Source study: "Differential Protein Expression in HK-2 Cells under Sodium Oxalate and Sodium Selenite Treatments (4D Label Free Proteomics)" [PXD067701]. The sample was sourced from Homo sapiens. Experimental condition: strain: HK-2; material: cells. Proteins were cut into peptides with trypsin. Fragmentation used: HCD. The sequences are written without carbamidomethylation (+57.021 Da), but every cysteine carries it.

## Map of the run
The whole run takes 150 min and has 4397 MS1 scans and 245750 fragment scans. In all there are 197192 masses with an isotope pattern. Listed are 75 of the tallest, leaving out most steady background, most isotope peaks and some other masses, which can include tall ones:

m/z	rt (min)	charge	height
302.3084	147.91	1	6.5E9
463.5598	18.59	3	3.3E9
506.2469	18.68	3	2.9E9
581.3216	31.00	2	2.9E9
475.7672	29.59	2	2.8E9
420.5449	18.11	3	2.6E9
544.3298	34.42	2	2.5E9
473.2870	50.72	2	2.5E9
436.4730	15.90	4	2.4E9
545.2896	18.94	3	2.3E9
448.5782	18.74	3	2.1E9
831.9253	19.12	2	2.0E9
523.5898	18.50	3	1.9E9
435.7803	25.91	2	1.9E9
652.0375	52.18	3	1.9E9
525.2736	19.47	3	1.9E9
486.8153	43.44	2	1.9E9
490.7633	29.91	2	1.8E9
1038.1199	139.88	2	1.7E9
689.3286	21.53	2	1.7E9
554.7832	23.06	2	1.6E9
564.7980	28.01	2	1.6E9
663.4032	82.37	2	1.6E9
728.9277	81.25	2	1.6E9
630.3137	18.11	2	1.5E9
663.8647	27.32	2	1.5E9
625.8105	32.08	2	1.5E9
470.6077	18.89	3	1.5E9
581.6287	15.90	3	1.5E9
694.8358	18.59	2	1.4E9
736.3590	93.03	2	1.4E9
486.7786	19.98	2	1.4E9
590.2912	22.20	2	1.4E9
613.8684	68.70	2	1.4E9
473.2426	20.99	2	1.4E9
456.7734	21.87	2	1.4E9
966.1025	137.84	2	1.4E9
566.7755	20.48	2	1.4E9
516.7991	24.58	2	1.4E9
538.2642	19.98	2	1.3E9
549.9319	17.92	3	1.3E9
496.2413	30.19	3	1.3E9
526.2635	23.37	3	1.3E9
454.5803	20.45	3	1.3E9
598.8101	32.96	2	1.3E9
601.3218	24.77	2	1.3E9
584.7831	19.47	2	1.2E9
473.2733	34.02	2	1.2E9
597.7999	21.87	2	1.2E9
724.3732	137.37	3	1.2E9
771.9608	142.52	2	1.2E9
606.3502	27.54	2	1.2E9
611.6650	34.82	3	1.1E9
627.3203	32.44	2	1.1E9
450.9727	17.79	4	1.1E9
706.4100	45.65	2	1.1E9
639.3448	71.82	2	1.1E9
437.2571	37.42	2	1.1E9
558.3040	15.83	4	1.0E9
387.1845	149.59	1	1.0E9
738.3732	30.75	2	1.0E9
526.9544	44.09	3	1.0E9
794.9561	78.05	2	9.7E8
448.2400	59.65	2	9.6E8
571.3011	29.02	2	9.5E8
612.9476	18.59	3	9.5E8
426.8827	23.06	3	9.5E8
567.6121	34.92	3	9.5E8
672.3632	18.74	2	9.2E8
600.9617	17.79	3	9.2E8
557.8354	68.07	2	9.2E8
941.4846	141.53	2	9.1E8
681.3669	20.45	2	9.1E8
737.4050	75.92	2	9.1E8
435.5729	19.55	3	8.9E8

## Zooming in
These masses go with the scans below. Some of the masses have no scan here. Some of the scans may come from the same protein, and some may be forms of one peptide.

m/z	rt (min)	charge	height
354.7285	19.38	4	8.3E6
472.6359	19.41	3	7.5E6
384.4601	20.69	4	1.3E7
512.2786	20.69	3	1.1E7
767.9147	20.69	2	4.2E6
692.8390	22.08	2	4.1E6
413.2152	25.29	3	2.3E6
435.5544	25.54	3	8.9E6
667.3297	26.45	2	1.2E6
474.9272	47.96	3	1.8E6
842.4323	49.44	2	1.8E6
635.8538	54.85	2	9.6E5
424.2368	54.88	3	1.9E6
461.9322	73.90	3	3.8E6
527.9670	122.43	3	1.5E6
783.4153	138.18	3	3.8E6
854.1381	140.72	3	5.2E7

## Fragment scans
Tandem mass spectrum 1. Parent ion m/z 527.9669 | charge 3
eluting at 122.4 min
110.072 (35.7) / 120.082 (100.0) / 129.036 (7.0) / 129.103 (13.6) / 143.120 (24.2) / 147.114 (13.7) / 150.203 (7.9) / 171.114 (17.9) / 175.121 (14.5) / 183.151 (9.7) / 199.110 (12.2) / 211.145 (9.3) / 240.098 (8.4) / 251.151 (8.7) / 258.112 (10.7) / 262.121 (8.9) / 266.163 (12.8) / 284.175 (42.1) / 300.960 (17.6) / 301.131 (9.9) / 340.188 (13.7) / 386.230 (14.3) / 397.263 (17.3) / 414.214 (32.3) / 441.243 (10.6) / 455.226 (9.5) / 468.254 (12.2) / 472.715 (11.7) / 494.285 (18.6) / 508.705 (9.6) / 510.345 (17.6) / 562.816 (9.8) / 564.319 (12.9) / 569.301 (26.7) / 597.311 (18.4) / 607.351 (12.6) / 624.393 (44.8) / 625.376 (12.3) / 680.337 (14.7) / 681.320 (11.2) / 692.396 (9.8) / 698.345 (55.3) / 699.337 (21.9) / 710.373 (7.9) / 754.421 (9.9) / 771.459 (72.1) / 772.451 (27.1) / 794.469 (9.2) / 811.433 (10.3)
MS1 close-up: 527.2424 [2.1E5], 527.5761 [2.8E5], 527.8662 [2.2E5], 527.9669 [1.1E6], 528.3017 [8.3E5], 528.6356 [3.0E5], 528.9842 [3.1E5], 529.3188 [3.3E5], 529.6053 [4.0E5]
Labelled peaks:
ion	m/z
immonium H	110.072
immonium F	120.082
y1-H2O	129.103
y1	147.114
a2	171.114
int(PL-CO)	183.151
b2	199.110
int(PL)	211.145
int(EQ)	258.112
int(FN)	262.121
y2-H2O	266.163
y2	284.175
int(PLE)	340.188
y6^2+	386.230
y3	397.263
b4	441.243
int(PLEQ)	468.254
y12^3+	494.285
y4	510.345
y9-NH3^2+	562.816
b5	569.301
y5	624.393
b6-H2O	680.337
b6-NH3	681.320
y11^2+	692.396
b6	698.345
y6-NH3	754.421
y6	771.459
b7	811.433
Best match: TPLEQEIFNLLHK
Estimated probability: 0.98
Other candidates: none close

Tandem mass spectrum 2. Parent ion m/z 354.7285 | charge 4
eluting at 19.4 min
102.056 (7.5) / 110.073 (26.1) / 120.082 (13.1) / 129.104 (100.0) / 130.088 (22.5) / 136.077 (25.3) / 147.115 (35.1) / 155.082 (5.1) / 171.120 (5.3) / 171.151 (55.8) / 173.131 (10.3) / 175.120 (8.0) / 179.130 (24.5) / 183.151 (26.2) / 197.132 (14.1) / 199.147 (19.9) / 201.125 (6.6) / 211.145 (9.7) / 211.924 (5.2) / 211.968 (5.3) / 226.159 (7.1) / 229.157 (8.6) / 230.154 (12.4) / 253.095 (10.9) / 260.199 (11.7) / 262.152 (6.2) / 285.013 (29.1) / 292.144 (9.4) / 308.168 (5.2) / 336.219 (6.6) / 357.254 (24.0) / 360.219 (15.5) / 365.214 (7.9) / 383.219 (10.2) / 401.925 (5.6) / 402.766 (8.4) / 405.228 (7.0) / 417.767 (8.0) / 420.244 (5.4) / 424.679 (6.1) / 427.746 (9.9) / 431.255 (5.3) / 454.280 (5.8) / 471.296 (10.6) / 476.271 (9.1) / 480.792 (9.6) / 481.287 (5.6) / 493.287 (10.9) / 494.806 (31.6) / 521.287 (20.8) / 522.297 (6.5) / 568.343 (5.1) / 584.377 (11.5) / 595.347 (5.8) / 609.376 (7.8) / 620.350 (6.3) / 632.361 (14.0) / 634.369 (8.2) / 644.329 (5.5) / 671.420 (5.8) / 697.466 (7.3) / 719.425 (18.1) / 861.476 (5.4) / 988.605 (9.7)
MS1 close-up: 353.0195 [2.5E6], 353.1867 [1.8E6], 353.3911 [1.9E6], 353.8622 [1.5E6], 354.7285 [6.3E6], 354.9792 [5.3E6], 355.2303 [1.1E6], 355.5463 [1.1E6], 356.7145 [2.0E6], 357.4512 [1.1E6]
Labelled peaks:
ion	m/z
immonium H	110.073
y1-H2O	129.104
y1-NH3	130.088
y1	147.115
a2	171.151
y3^2+	179.130
b2	199.147
y2	260.199
int(PGH)	292.144
y3	357.254
b7^2+	360.219
int(PGHI)	405.228
y7^2+	417.767
y4	471.296
y9^2+	494.806
y5	584.377
y11^2+	609.376
int(PGHIIN)	632.361
y6	697.466
b7	719.425
y9	988.605
Best match: VVTKPGHIINPIK
Estimated probability: 0.99
Other candidates: none close

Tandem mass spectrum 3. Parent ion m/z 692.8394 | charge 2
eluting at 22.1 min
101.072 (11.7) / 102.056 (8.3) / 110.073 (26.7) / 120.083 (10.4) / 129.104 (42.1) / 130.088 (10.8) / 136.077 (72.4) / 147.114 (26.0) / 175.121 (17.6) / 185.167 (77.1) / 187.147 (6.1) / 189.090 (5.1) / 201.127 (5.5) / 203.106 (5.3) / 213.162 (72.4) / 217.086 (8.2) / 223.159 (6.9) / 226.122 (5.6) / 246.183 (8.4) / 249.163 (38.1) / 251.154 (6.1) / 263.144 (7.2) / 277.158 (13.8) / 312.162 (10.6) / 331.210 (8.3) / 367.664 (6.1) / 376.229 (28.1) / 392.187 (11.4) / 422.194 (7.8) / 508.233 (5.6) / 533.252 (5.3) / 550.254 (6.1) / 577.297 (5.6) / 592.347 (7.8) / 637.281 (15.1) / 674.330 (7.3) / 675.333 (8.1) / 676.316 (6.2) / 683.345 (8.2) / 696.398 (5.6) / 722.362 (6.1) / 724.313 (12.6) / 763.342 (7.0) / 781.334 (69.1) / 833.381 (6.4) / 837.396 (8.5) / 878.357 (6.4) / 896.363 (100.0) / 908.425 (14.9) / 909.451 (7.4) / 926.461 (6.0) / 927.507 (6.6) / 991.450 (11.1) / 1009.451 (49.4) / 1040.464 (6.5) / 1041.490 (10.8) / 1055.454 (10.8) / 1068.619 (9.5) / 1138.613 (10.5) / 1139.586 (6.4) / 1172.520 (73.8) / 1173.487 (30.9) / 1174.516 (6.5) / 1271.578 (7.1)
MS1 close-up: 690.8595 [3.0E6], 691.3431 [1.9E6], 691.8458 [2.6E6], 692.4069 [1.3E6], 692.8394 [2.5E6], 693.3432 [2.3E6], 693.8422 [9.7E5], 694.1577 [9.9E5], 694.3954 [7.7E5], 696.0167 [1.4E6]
Labelled peaks:
ion	m/z
immonium Q	101.072
immonium Y	136.077
y1	175.121
a2	185.167
b2	213.162
int(YL-CO)	249.163
int(VY)	263.144
int(YL)	277.158
b3	376.229
int(YLD)	392.187
y5	637.281
y6	724.313
y7	781.334
y8-H2O	878.357
y8	896.363
y9	1009.451
y10	1172.520
y11	1271.578
Best match: IVYLDGSSQSCR
Estimated probability: 0.99
Other candidates: none close

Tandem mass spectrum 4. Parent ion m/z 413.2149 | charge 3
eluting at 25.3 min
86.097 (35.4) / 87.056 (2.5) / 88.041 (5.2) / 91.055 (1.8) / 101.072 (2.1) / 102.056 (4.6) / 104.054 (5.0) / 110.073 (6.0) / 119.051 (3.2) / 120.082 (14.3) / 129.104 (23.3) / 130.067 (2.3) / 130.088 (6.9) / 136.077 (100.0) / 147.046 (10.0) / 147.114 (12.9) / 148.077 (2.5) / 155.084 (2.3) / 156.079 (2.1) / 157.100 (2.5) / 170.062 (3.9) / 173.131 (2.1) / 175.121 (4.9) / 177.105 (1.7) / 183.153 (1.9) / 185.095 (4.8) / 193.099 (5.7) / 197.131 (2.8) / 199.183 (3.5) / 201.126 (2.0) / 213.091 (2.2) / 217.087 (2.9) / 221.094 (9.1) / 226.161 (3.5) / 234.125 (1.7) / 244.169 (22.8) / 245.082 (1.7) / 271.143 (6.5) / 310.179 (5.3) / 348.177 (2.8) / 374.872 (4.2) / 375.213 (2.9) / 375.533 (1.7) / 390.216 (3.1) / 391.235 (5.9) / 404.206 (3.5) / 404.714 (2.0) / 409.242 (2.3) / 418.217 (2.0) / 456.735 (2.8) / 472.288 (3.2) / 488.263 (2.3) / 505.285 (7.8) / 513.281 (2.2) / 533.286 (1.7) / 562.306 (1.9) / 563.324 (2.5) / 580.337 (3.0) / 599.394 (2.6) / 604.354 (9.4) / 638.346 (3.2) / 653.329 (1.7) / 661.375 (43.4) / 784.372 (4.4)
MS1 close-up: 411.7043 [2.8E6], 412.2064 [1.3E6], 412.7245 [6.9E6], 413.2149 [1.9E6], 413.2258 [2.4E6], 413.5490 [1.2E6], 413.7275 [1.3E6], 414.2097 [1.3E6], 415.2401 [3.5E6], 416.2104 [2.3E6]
Labelled peaks:
ion	m/z
immonium L/I	86.097
a1	88.041
immonium E	102.056
immonium M	104.054
y1-H2O	129.104
y1-NH3	130.088
immonium Y	136.077
y1	147.114
a2	185.095
b2	213.091
int(DE-CO)	217.087
int(DE)	245.082
y2	310.179
y9^3+	374.872
y3	409.242
y7^2+	456.735
int(LKMD)	488.263
y8^2+	513.281
y5	653.329
y6	784.372
Best match: DPLKMDEVYK
Estimated probability: 0.75
Other candidates: none close

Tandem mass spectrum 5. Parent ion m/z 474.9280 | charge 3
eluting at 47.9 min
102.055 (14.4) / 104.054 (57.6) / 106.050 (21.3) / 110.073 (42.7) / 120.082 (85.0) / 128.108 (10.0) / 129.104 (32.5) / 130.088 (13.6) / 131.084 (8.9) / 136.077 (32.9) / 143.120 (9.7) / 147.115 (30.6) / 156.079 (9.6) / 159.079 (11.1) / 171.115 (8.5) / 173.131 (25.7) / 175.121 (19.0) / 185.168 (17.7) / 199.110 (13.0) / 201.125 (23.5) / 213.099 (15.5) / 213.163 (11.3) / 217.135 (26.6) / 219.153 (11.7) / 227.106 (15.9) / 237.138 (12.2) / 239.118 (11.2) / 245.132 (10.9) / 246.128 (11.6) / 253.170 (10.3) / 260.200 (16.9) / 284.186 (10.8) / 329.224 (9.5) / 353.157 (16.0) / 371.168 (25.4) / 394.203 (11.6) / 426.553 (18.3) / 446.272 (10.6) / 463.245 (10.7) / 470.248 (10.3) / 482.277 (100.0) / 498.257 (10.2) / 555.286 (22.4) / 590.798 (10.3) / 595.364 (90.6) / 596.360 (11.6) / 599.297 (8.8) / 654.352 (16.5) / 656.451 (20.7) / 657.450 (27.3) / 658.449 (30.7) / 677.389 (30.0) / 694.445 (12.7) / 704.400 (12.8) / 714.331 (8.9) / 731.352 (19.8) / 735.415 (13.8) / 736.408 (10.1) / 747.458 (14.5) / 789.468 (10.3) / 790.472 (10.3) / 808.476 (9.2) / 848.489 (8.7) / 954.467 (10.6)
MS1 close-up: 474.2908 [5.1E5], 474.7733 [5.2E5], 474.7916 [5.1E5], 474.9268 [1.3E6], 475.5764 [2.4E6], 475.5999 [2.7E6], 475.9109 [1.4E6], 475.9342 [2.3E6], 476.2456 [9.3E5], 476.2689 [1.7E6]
Labelled peaks:
ion	m/z
immonium E	102.055
a2	129.104
y1-NH3	130.088
immonium Y	136.077
y1	147.115
y4	498.257
y5	555.286
b6	599.297
y6	654.352
Best match: VGDEVVGIVGYTSK
Estimated probability: 0.85
Other candidates: none close

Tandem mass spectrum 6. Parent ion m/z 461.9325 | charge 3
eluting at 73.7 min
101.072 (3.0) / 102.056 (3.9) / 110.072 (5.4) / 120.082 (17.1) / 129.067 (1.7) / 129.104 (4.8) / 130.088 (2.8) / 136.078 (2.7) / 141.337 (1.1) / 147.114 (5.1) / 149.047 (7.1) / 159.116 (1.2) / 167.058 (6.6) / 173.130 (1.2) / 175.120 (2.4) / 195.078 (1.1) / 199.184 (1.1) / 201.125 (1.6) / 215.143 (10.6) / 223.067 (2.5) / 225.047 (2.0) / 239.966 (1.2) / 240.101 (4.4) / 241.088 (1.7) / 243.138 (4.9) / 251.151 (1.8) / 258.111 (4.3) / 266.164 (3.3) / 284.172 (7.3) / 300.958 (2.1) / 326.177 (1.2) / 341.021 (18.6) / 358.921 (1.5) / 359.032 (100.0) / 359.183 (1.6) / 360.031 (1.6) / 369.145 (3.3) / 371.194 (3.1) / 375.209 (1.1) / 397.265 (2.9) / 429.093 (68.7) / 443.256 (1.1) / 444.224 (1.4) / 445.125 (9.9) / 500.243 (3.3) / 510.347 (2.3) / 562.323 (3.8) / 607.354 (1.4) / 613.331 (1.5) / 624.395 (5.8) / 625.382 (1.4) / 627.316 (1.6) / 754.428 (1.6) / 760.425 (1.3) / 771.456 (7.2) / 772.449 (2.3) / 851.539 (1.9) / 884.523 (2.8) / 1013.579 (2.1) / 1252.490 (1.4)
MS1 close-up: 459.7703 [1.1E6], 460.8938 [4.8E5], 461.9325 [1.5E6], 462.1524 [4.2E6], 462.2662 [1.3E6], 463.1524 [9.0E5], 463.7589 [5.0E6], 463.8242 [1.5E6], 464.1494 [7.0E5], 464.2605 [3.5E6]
Against scan 1, this peptide measures about 198.10 Da lighter. Shared peaks include scan 1's y1, y2, y3, y4, y5 and y6. Moved by the same mass: scan 1's b4 to 243.138 (b2 here), b5 to 371.194 (b3 here), b6 to 500.243 (b4 here), b7 to 613.331 (b5 here).
Labelled peaks:
ion	m/z
immonium Q	101.072
immonium E	102.056
immonium H	110.072
immonium F	120.082
y1-H2O	129.104
y1-NH3	130.088
y1	147.114
a2	215.143
b2	243.138
y2-H2O	266.164
y2	284.172
b3	371.194
int(IFN)	375.209
y3	397.265
b4	500.243
y4	510.347
y9-H2O^2+	562.323
y5-NH3	607.354
b5	613.331
y5	624.395
y6-NH3	754.428
y6	771.456
y7	884.523
y8	1013.579
Best match: LEQEIFNLLHK
Estimated probability: 0.99
Other candidates: none close

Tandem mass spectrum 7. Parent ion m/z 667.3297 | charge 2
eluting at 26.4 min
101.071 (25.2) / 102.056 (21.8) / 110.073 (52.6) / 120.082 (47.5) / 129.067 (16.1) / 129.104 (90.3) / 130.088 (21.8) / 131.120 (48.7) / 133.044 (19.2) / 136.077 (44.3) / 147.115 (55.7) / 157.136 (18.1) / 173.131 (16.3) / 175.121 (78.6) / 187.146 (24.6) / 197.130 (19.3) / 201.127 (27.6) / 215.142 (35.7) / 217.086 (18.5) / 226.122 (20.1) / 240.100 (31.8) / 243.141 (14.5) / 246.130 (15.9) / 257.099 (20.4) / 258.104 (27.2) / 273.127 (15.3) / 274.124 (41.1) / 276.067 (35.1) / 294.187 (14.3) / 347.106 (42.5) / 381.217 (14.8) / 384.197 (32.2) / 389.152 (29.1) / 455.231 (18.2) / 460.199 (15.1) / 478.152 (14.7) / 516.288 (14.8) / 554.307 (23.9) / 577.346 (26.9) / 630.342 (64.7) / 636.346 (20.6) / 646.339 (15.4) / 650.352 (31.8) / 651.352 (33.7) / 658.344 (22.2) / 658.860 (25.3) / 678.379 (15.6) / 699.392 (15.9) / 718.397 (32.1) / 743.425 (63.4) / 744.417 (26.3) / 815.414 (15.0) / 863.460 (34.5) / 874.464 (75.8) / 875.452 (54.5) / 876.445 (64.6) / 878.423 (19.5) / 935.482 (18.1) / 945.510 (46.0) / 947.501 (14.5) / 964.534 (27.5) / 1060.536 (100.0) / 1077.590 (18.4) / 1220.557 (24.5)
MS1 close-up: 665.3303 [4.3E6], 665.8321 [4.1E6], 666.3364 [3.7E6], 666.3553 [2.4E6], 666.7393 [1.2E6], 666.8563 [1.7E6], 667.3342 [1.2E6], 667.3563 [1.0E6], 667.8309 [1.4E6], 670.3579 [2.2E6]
Labelled peaks:
ion	m/z
immonium C(cam)	133.044
y1	175.121
a2	246.130
b2	274.124
int(CDA)	347.106
b3	389.152
b4	460.199
y4	516.288
y5	630.342
y6	743.425
y7	874.464
y8	945.510
y9	1060.536
y10	1220.557
Best match: ICDAMINNNLR
Estimated probability: 0.99
Other candidates: none close

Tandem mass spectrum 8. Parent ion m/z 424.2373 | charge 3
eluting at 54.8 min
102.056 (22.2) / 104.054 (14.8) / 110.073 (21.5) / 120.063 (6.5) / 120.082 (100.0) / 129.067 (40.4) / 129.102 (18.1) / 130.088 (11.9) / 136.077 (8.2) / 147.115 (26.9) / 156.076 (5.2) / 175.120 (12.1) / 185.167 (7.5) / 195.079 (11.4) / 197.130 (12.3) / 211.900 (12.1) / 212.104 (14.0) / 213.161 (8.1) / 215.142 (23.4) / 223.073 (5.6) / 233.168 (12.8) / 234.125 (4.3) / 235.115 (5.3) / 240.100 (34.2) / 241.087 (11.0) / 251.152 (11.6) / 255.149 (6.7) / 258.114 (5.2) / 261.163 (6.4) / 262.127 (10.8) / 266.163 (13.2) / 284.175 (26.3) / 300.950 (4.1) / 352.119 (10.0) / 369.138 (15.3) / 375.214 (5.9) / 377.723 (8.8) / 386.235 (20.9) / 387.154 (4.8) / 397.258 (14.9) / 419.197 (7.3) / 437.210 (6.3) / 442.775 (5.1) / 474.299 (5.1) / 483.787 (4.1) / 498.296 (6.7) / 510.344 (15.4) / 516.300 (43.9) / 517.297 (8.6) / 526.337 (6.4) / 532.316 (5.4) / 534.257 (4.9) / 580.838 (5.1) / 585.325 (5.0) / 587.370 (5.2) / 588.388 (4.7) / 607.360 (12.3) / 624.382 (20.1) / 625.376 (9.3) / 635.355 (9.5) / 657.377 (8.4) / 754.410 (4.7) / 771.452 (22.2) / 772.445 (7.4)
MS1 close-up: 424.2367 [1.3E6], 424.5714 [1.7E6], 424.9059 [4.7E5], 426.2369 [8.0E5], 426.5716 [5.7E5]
Relative to scan 6, the neutral mass is about 113.09 Da lighter. Recurring here: that scan's y1, y2, y3, y4, y5 and y6. Shifted by that mass: that scan's b3 to 258.114 (b2 here), b4 to 387.154 (b3 here).
Labelled peaks:
ion	m/z
a1	102.056
immonium H	110.073
immonium F	120.082
y1-H2O	129.102
y1-NH3	130.088
y1	147.115
int(IF-CO)	233.168
b2-H2O	240.100
b2-NH3	241.087
int(LH)	251.152
b2	258.114
int(IF)	261.163
y2-H2O	266.163
y2	284.175
b3-H2O	369.138
y6-NH3^2+	377.723
y6^2+	386.235
b3	387.154
y3	397.258
y7^2+	442.775
y8-H2O^2+	498.296
y4	510.344
y5-NH3	607.360
y5	624.382
y6	771.452
Best match: EQEIFNLLHK
Estimated probability: 0.99
Other candidates: none close

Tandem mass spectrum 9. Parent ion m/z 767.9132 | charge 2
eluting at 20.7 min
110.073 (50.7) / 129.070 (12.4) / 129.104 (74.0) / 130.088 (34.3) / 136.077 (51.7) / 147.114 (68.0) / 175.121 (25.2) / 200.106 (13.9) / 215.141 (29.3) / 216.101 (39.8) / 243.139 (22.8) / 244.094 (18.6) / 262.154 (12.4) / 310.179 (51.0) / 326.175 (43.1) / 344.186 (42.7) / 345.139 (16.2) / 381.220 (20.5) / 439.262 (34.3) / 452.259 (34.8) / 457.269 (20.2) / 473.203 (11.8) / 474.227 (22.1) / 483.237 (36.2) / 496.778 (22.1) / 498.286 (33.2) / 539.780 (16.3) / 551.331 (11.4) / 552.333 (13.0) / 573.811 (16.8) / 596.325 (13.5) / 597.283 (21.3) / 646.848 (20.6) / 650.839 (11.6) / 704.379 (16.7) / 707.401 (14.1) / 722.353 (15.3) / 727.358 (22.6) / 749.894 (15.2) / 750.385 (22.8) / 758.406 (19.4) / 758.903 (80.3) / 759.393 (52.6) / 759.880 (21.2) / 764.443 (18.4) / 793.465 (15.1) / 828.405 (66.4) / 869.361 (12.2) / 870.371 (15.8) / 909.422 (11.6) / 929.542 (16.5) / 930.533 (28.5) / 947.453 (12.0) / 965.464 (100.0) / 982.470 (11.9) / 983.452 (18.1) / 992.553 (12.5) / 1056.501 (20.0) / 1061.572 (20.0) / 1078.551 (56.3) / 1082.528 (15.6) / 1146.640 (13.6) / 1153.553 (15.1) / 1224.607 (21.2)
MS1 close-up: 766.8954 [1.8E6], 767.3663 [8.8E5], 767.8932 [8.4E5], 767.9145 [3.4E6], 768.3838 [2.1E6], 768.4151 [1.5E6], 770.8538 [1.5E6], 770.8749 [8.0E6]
Labelled peaks:
ion	m/z
immonium H	110.073
y1	175.121
a2	215.141
int(TN)	216.101
b2	243.139
y2	262.154
b3-H2O	326.175
b3	344.186
b4-H2O	439.262
b4	457.269
y8-H2O^2+	474.227
y8^2+	483.237
y4	498.286
y9^2+	539.780
y10^2+	596.325
y11^2+	646.848
y6	727.358
prec-H2O^2+	758.903
prec-NH3^2+	759.393
y7	828.405
y8-H2O	947.453
y8	965.464
y9	1078.551
Best match: ELTILHTNDVHSR
Estimated probability: 0.99
Other candidates: none close

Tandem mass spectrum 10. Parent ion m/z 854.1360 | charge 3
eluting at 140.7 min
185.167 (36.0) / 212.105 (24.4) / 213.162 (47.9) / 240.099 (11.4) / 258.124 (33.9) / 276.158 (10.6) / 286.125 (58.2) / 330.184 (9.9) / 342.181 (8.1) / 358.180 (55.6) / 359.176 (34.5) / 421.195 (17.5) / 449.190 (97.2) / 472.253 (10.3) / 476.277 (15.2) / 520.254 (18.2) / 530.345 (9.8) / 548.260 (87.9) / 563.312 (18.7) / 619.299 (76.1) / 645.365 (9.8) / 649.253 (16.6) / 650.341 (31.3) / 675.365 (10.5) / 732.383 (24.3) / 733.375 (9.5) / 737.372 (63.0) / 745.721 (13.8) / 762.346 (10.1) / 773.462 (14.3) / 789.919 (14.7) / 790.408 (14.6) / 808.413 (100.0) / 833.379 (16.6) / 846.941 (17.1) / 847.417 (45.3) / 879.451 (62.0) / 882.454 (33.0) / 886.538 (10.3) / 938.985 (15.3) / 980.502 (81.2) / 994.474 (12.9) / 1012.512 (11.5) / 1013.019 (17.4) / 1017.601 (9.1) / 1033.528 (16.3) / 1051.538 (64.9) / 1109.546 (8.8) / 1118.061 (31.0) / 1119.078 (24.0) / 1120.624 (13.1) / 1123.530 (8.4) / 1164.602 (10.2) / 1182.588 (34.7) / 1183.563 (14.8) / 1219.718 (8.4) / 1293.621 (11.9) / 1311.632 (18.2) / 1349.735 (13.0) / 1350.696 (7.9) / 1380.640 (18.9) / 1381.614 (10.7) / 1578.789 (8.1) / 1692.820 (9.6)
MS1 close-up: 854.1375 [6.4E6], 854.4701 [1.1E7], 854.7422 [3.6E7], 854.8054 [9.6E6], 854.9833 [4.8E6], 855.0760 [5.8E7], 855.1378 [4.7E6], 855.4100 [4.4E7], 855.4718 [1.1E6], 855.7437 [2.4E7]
Labelled peaks:
ion	m/z
a2	185.167
b2	213.162
y5	645.365
y11^2+	675.365
y6	773.462
y16^2+	882.454
y7	886.538
y17^2+	938.985
y18^2+	1012.512
y18^2+ isotope	1013.019
y20-NH3^2+	1109.546
y20^2+	1118.061
y11	1349.735
y14	1578.789
y15	1692.820
Best match: VILPNFLANGGDGFQMIKDELLR
Estimated probability: 0.99
Other candidates: none close

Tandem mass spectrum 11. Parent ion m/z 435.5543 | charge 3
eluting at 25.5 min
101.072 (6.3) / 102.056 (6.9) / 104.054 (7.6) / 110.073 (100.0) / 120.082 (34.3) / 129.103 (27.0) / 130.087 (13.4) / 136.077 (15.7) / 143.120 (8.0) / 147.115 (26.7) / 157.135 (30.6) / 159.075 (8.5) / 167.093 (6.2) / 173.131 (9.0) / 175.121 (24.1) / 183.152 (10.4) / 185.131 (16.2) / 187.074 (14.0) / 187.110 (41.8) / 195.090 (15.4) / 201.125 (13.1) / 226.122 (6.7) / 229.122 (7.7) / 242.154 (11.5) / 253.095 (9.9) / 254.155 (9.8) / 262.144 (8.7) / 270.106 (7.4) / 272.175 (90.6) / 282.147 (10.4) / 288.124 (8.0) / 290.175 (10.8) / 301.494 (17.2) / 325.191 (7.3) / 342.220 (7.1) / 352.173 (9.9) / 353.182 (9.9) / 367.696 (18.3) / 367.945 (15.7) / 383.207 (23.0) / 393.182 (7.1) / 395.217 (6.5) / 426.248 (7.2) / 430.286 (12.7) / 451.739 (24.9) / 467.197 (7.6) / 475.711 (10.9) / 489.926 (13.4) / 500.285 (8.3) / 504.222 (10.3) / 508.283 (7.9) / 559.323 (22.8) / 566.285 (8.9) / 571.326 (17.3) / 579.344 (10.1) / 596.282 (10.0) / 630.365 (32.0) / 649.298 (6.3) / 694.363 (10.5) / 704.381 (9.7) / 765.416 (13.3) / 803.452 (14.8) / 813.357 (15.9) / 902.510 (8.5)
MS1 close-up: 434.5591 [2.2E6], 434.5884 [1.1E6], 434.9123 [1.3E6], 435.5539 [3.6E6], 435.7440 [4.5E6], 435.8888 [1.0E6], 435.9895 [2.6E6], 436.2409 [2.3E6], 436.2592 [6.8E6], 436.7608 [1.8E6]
Labelled peaks:
ion	m/z
immonium E	102.056
immonium M	104.054
immonium H	110.073
immonium F	120.082
y1-H2O	129.103
y1-NH3	130.087
y1	147.115
a2	157.135
b2	185.131
int(ALG)	242.154
y2	262.144
b6^2+	290.175
b8-H2O^2+	383.207
y3	393.182
y8-NH3^2+	467.197
y8^2+	475.711
y9^2+	504.222
y11^2+	596.282
b8-H2O	765.416
y7	813.357
Best match: IALGHSGFEMDK
Estimated probability: 0.99
Other candidates: none close

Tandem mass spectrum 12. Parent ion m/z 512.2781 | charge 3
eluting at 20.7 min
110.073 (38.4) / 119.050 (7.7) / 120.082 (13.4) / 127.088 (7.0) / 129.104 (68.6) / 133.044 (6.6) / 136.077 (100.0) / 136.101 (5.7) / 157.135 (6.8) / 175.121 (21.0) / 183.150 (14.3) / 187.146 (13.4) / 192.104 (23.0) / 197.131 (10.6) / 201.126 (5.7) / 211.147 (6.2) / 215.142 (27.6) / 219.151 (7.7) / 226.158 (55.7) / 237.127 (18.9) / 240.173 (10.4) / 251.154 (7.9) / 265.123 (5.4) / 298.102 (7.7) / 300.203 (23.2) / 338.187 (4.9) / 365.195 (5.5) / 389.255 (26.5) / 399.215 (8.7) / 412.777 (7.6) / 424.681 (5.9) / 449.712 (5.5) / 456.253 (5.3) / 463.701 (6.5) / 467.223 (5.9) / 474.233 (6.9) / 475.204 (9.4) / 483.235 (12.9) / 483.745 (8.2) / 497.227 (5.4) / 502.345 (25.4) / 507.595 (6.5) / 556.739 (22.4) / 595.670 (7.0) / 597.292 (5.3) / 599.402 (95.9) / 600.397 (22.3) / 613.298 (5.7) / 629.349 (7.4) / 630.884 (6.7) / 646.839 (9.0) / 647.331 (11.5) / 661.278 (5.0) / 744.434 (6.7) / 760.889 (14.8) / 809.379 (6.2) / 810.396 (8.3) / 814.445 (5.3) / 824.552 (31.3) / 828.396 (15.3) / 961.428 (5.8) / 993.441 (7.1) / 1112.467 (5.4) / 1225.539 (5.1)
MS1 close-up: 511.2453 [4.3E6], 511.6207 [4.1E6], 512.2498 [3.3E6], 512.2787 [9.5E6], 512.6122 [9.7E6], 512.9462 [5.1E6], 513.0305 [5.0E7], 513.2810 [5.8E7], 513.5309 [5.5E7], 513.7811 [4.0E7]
The same neutral mass as scan 9, at another charge and at about the same time. Shared peaks include that scan's y1, y7, y8^2+ and y11^2+.
Labelled peaks:
ion	m/z
immonium H	110.073
y1	175.121
a2	215.142
y3	399.215
y8-H2O^2+	474.233
y8^2+	483.235
y5	613.298
y11^2+	646.839
y7-H2O	810.396
y7	828.396
Best match: ELTILHTNDVHSR
Estimated probability: 0.70
Other candidates: none close

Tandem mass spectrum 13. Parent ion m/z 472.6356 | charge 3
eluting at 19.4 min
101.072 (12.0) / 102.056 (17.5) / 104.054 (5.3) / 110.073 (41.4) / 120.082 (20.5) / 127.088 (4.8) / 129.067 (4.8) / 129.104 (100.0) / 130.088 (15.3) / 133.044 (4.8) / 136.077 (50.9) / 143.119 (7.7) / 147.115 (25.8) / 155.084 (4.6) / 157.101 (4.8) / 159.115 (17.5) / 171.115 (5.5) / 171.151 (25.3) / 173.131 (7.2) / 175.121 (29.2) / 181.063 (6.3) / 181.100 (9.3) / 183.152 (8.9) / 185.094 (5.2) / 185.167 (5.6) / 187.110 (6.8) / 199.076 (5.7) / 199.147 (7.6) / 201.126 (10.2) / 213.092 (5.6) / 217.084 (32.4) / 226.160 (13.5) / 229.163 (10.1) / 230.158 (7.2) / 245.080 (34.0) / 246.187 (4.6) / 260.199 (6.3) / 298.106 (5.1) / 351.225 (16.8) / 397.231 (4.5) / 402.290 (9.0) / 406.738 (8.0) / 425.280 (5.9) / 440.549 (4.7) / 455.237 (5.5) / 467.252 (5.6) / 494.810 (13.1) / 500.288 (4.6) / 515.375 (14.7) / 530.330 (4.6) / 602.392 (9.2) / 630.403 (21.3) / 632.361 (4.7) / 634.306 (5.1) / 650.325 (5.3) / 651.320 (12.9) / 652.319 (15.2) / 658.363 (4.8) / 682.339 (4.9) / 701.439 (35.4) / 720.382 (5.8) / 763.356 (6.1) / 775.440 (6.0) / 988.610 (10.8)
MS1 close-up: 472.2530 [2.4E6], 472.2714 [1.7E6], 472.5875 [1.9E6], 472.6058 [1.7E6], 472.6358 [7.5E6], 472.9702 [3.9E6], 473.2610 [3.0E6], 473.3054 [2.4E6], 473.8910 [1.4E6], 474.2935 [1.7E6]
The same neutral mass as scan 2, in a different charge state and at about the same time. The peaks in common include that scan's b2, y1, y2, y9 and y9^2+.
Labelled peaks:
ion	m/z
immonium H	110.073
y1-H2O	129.104
y1-NH3	130.088
y1	147.115
a2	171.151
b2	199.147
y2	260.199
y9^2+	494.810
b10^2+	530.330
y9	988.610
Best match: VVTKPGHIINPIK
Estimated probability: 0.90
Other candidates: none close

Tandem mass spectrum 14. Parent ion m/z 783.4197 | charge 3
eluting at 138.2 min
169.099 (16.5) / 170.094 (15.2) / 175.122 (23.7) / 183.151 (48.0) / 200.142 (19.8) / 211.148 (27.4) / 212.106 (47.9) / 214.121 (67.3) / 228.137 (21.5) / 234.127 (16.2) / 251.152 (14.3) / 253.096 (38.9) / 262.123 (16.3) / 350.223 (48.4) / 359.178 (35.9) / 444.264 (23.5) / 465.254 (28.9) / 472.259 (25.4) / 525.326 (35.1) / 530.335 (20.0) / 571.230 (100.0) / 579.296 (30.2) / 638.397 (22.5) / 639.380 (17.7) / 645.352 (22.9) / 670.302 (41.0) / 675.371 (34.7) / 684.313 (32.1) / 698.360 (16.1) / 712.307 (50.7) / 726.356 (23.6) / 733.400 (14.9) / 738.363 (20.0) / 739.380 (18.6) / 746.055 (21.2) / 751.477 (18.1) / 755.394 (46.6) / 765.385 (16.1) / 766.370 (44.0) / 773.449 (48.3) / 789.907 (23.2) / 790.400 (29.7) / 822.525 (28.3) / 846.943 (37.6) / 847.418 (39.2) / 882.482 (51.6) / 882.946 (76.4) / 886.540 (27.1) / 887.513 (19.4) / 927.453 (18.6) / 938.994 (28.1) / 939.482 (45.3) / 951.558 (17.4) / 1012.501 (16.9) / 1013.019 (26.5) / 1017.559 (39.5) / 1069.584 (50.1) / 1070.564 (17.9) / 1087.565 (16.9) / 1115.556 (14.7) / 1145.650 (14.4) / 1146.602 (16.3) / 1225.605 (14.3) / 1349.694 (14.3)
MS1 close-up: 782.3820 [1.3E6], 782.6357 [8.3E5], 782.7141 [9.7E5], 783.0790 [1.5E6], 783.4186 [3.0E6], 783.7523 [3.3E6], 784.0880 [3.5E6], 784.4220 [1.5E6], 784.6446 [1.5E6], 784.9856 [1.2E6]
Against scan 10, this peptide measures about 212.15 Da lighter. Shared peaks include that scan's y5, y6, y7, y11^2+, y17^2+ and y18^2+.
Labelled peaks:
ion	m/z
y1	175.122
a2	183.151
b2	211.148
a4	444.264
b4	472.259
y4	530.335
y5	645.352
y11^2+	675.371
y6	773.449
y14^2+	789.907
y15^2+	846.943
y7	886.540
y17^2+	938.994
y18^2+	1012.501
y8	1017.559
b20^2+	1087.565
y9	1145.650
Best match: LPNFLANGGDGFQMIKDELLR
Estimated probability: 0.99
Other candidates: none close

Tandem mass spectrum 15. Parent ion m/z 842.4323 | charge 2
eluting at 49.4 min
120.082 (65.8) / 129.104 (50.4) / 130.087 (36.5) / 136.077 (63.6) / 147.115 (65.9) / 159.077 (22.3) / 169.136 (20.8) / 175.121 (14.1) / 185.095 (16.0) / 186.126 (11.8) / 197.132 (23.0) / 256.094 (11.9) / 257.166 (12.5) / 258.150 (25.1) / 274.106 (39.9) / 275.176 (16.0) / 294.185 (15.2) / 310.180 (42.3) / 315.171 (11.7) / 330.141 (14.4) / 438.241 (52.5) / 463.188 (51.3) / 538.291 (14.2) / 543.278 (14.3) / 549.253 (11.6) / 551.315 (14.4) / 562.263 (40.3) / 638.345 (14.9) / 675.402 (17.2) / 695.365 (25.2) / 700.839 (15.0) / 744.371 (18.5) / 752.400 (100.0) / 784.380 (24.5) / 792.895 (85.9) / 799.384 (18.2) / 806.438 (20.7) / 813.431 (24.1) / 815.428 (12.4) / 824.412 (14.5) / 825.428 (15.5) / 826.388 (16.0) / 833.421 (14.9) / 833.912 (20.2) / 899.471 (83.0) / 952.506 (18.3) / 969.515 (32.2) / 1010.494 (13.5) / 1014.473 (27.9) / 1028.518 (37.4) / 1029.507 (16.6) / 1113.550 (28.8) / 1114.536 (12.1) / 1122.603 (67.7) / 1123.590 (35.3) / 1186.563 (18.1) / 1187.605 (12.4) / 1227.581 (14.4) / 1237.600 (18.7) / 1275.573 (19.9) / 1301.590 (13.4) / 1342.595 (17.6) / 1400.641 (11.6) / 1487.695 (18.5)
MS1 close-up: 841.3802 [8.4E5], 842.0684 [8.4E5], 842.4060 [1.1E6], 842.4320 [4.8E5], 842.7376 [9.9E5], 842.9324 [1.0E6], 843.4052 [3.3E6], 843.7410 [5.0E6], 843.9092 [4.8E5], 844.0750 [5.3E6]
Labelled peaks:
ion	m/z
y1-H2O	129.104
y1-NH3	130.087
immonium Y	136.077
y1	147.115
a2	169.136
b2	197.132
y2	310.180
int(PSYD)	463.188
y4	538.291
b5	562.263
y11^2+	700.839
y12^2+	744.371
y13-NH3^2+	784.380
y13^2+	792.895
prec-H2O^2+	833.421
prec-NH3^2+	833.912
y9	1122.603
y10	1237.600
b11	1275.573
y12	1487.695
Best match: VPSYDPLKMDEVYK
Estimated probability: 0.99
Other candidates: none close

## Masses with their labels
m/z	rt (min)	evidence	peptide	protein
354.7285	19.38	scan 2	VVTKPGHIINPIK	UTP14A
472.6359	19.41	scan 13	VVTKPGHIINPIK	UTP14A
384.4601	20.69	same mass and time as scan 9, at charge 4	ELTILHTNDVHSR	NT5E
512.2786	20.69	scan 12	ELTILHTNDVHSR (uncertain)	NT5E, if the peptide is right
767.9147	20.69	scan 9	ELTILHTNDVHSR	NT5E
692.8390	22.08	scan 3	IVYLDGSSQSCR	NT5E
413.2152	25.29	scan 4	DPLKMDEVYK (uncertain)	NT5E, if the peptide is right
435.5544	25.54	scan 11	IALGHSGFEMDK	NT5E
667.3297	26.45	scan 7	ICDAMINNNLR	NT5E
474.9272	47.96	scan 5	VGDEVVGIVGYTSK	NT5E
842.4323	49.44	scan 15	VPSYDPLKMDEVYK	NT5E
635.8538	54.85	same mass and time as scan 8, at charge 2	EQEIFNLLHK	UTP14A (or a close relative)
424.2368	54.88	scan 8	EQEIFNLLHK	UTP14A (or a close relative)
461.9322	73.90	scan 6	LEQEIFNLLHK	UTP14A (or a close relative)
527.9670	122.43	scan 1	TPLEQEIFNLLHK	UTP14A (or a close relative)
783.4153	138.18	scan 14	LPNFLANGGDGFQMIKDELLR	NT5E
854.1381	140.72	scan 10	VILPNFLANGGDGFQMIKDELLR	NT5E

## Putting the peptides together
- Scans 1, 2, 6, 8 and 13: 4 peptides of U3 small nucleolar RNA-associated protein 14 homolog A (UTP14A, Q9BVJ6). These scans cover residues 182-194 and 721-733 of its 771 residues. 3 of the peptides could also come from a close relative.
- Scans 3, 5, 7, 9, 10, 11, 14 and 15: 8 peptides of 5'-nucleotidase (NT5E, P21589). These scans cover residues 28-40, 166-179, 216-227, 343-354, 364-374 and 481-517 of its 574 residues. Scans 4 and 12 may belong here too.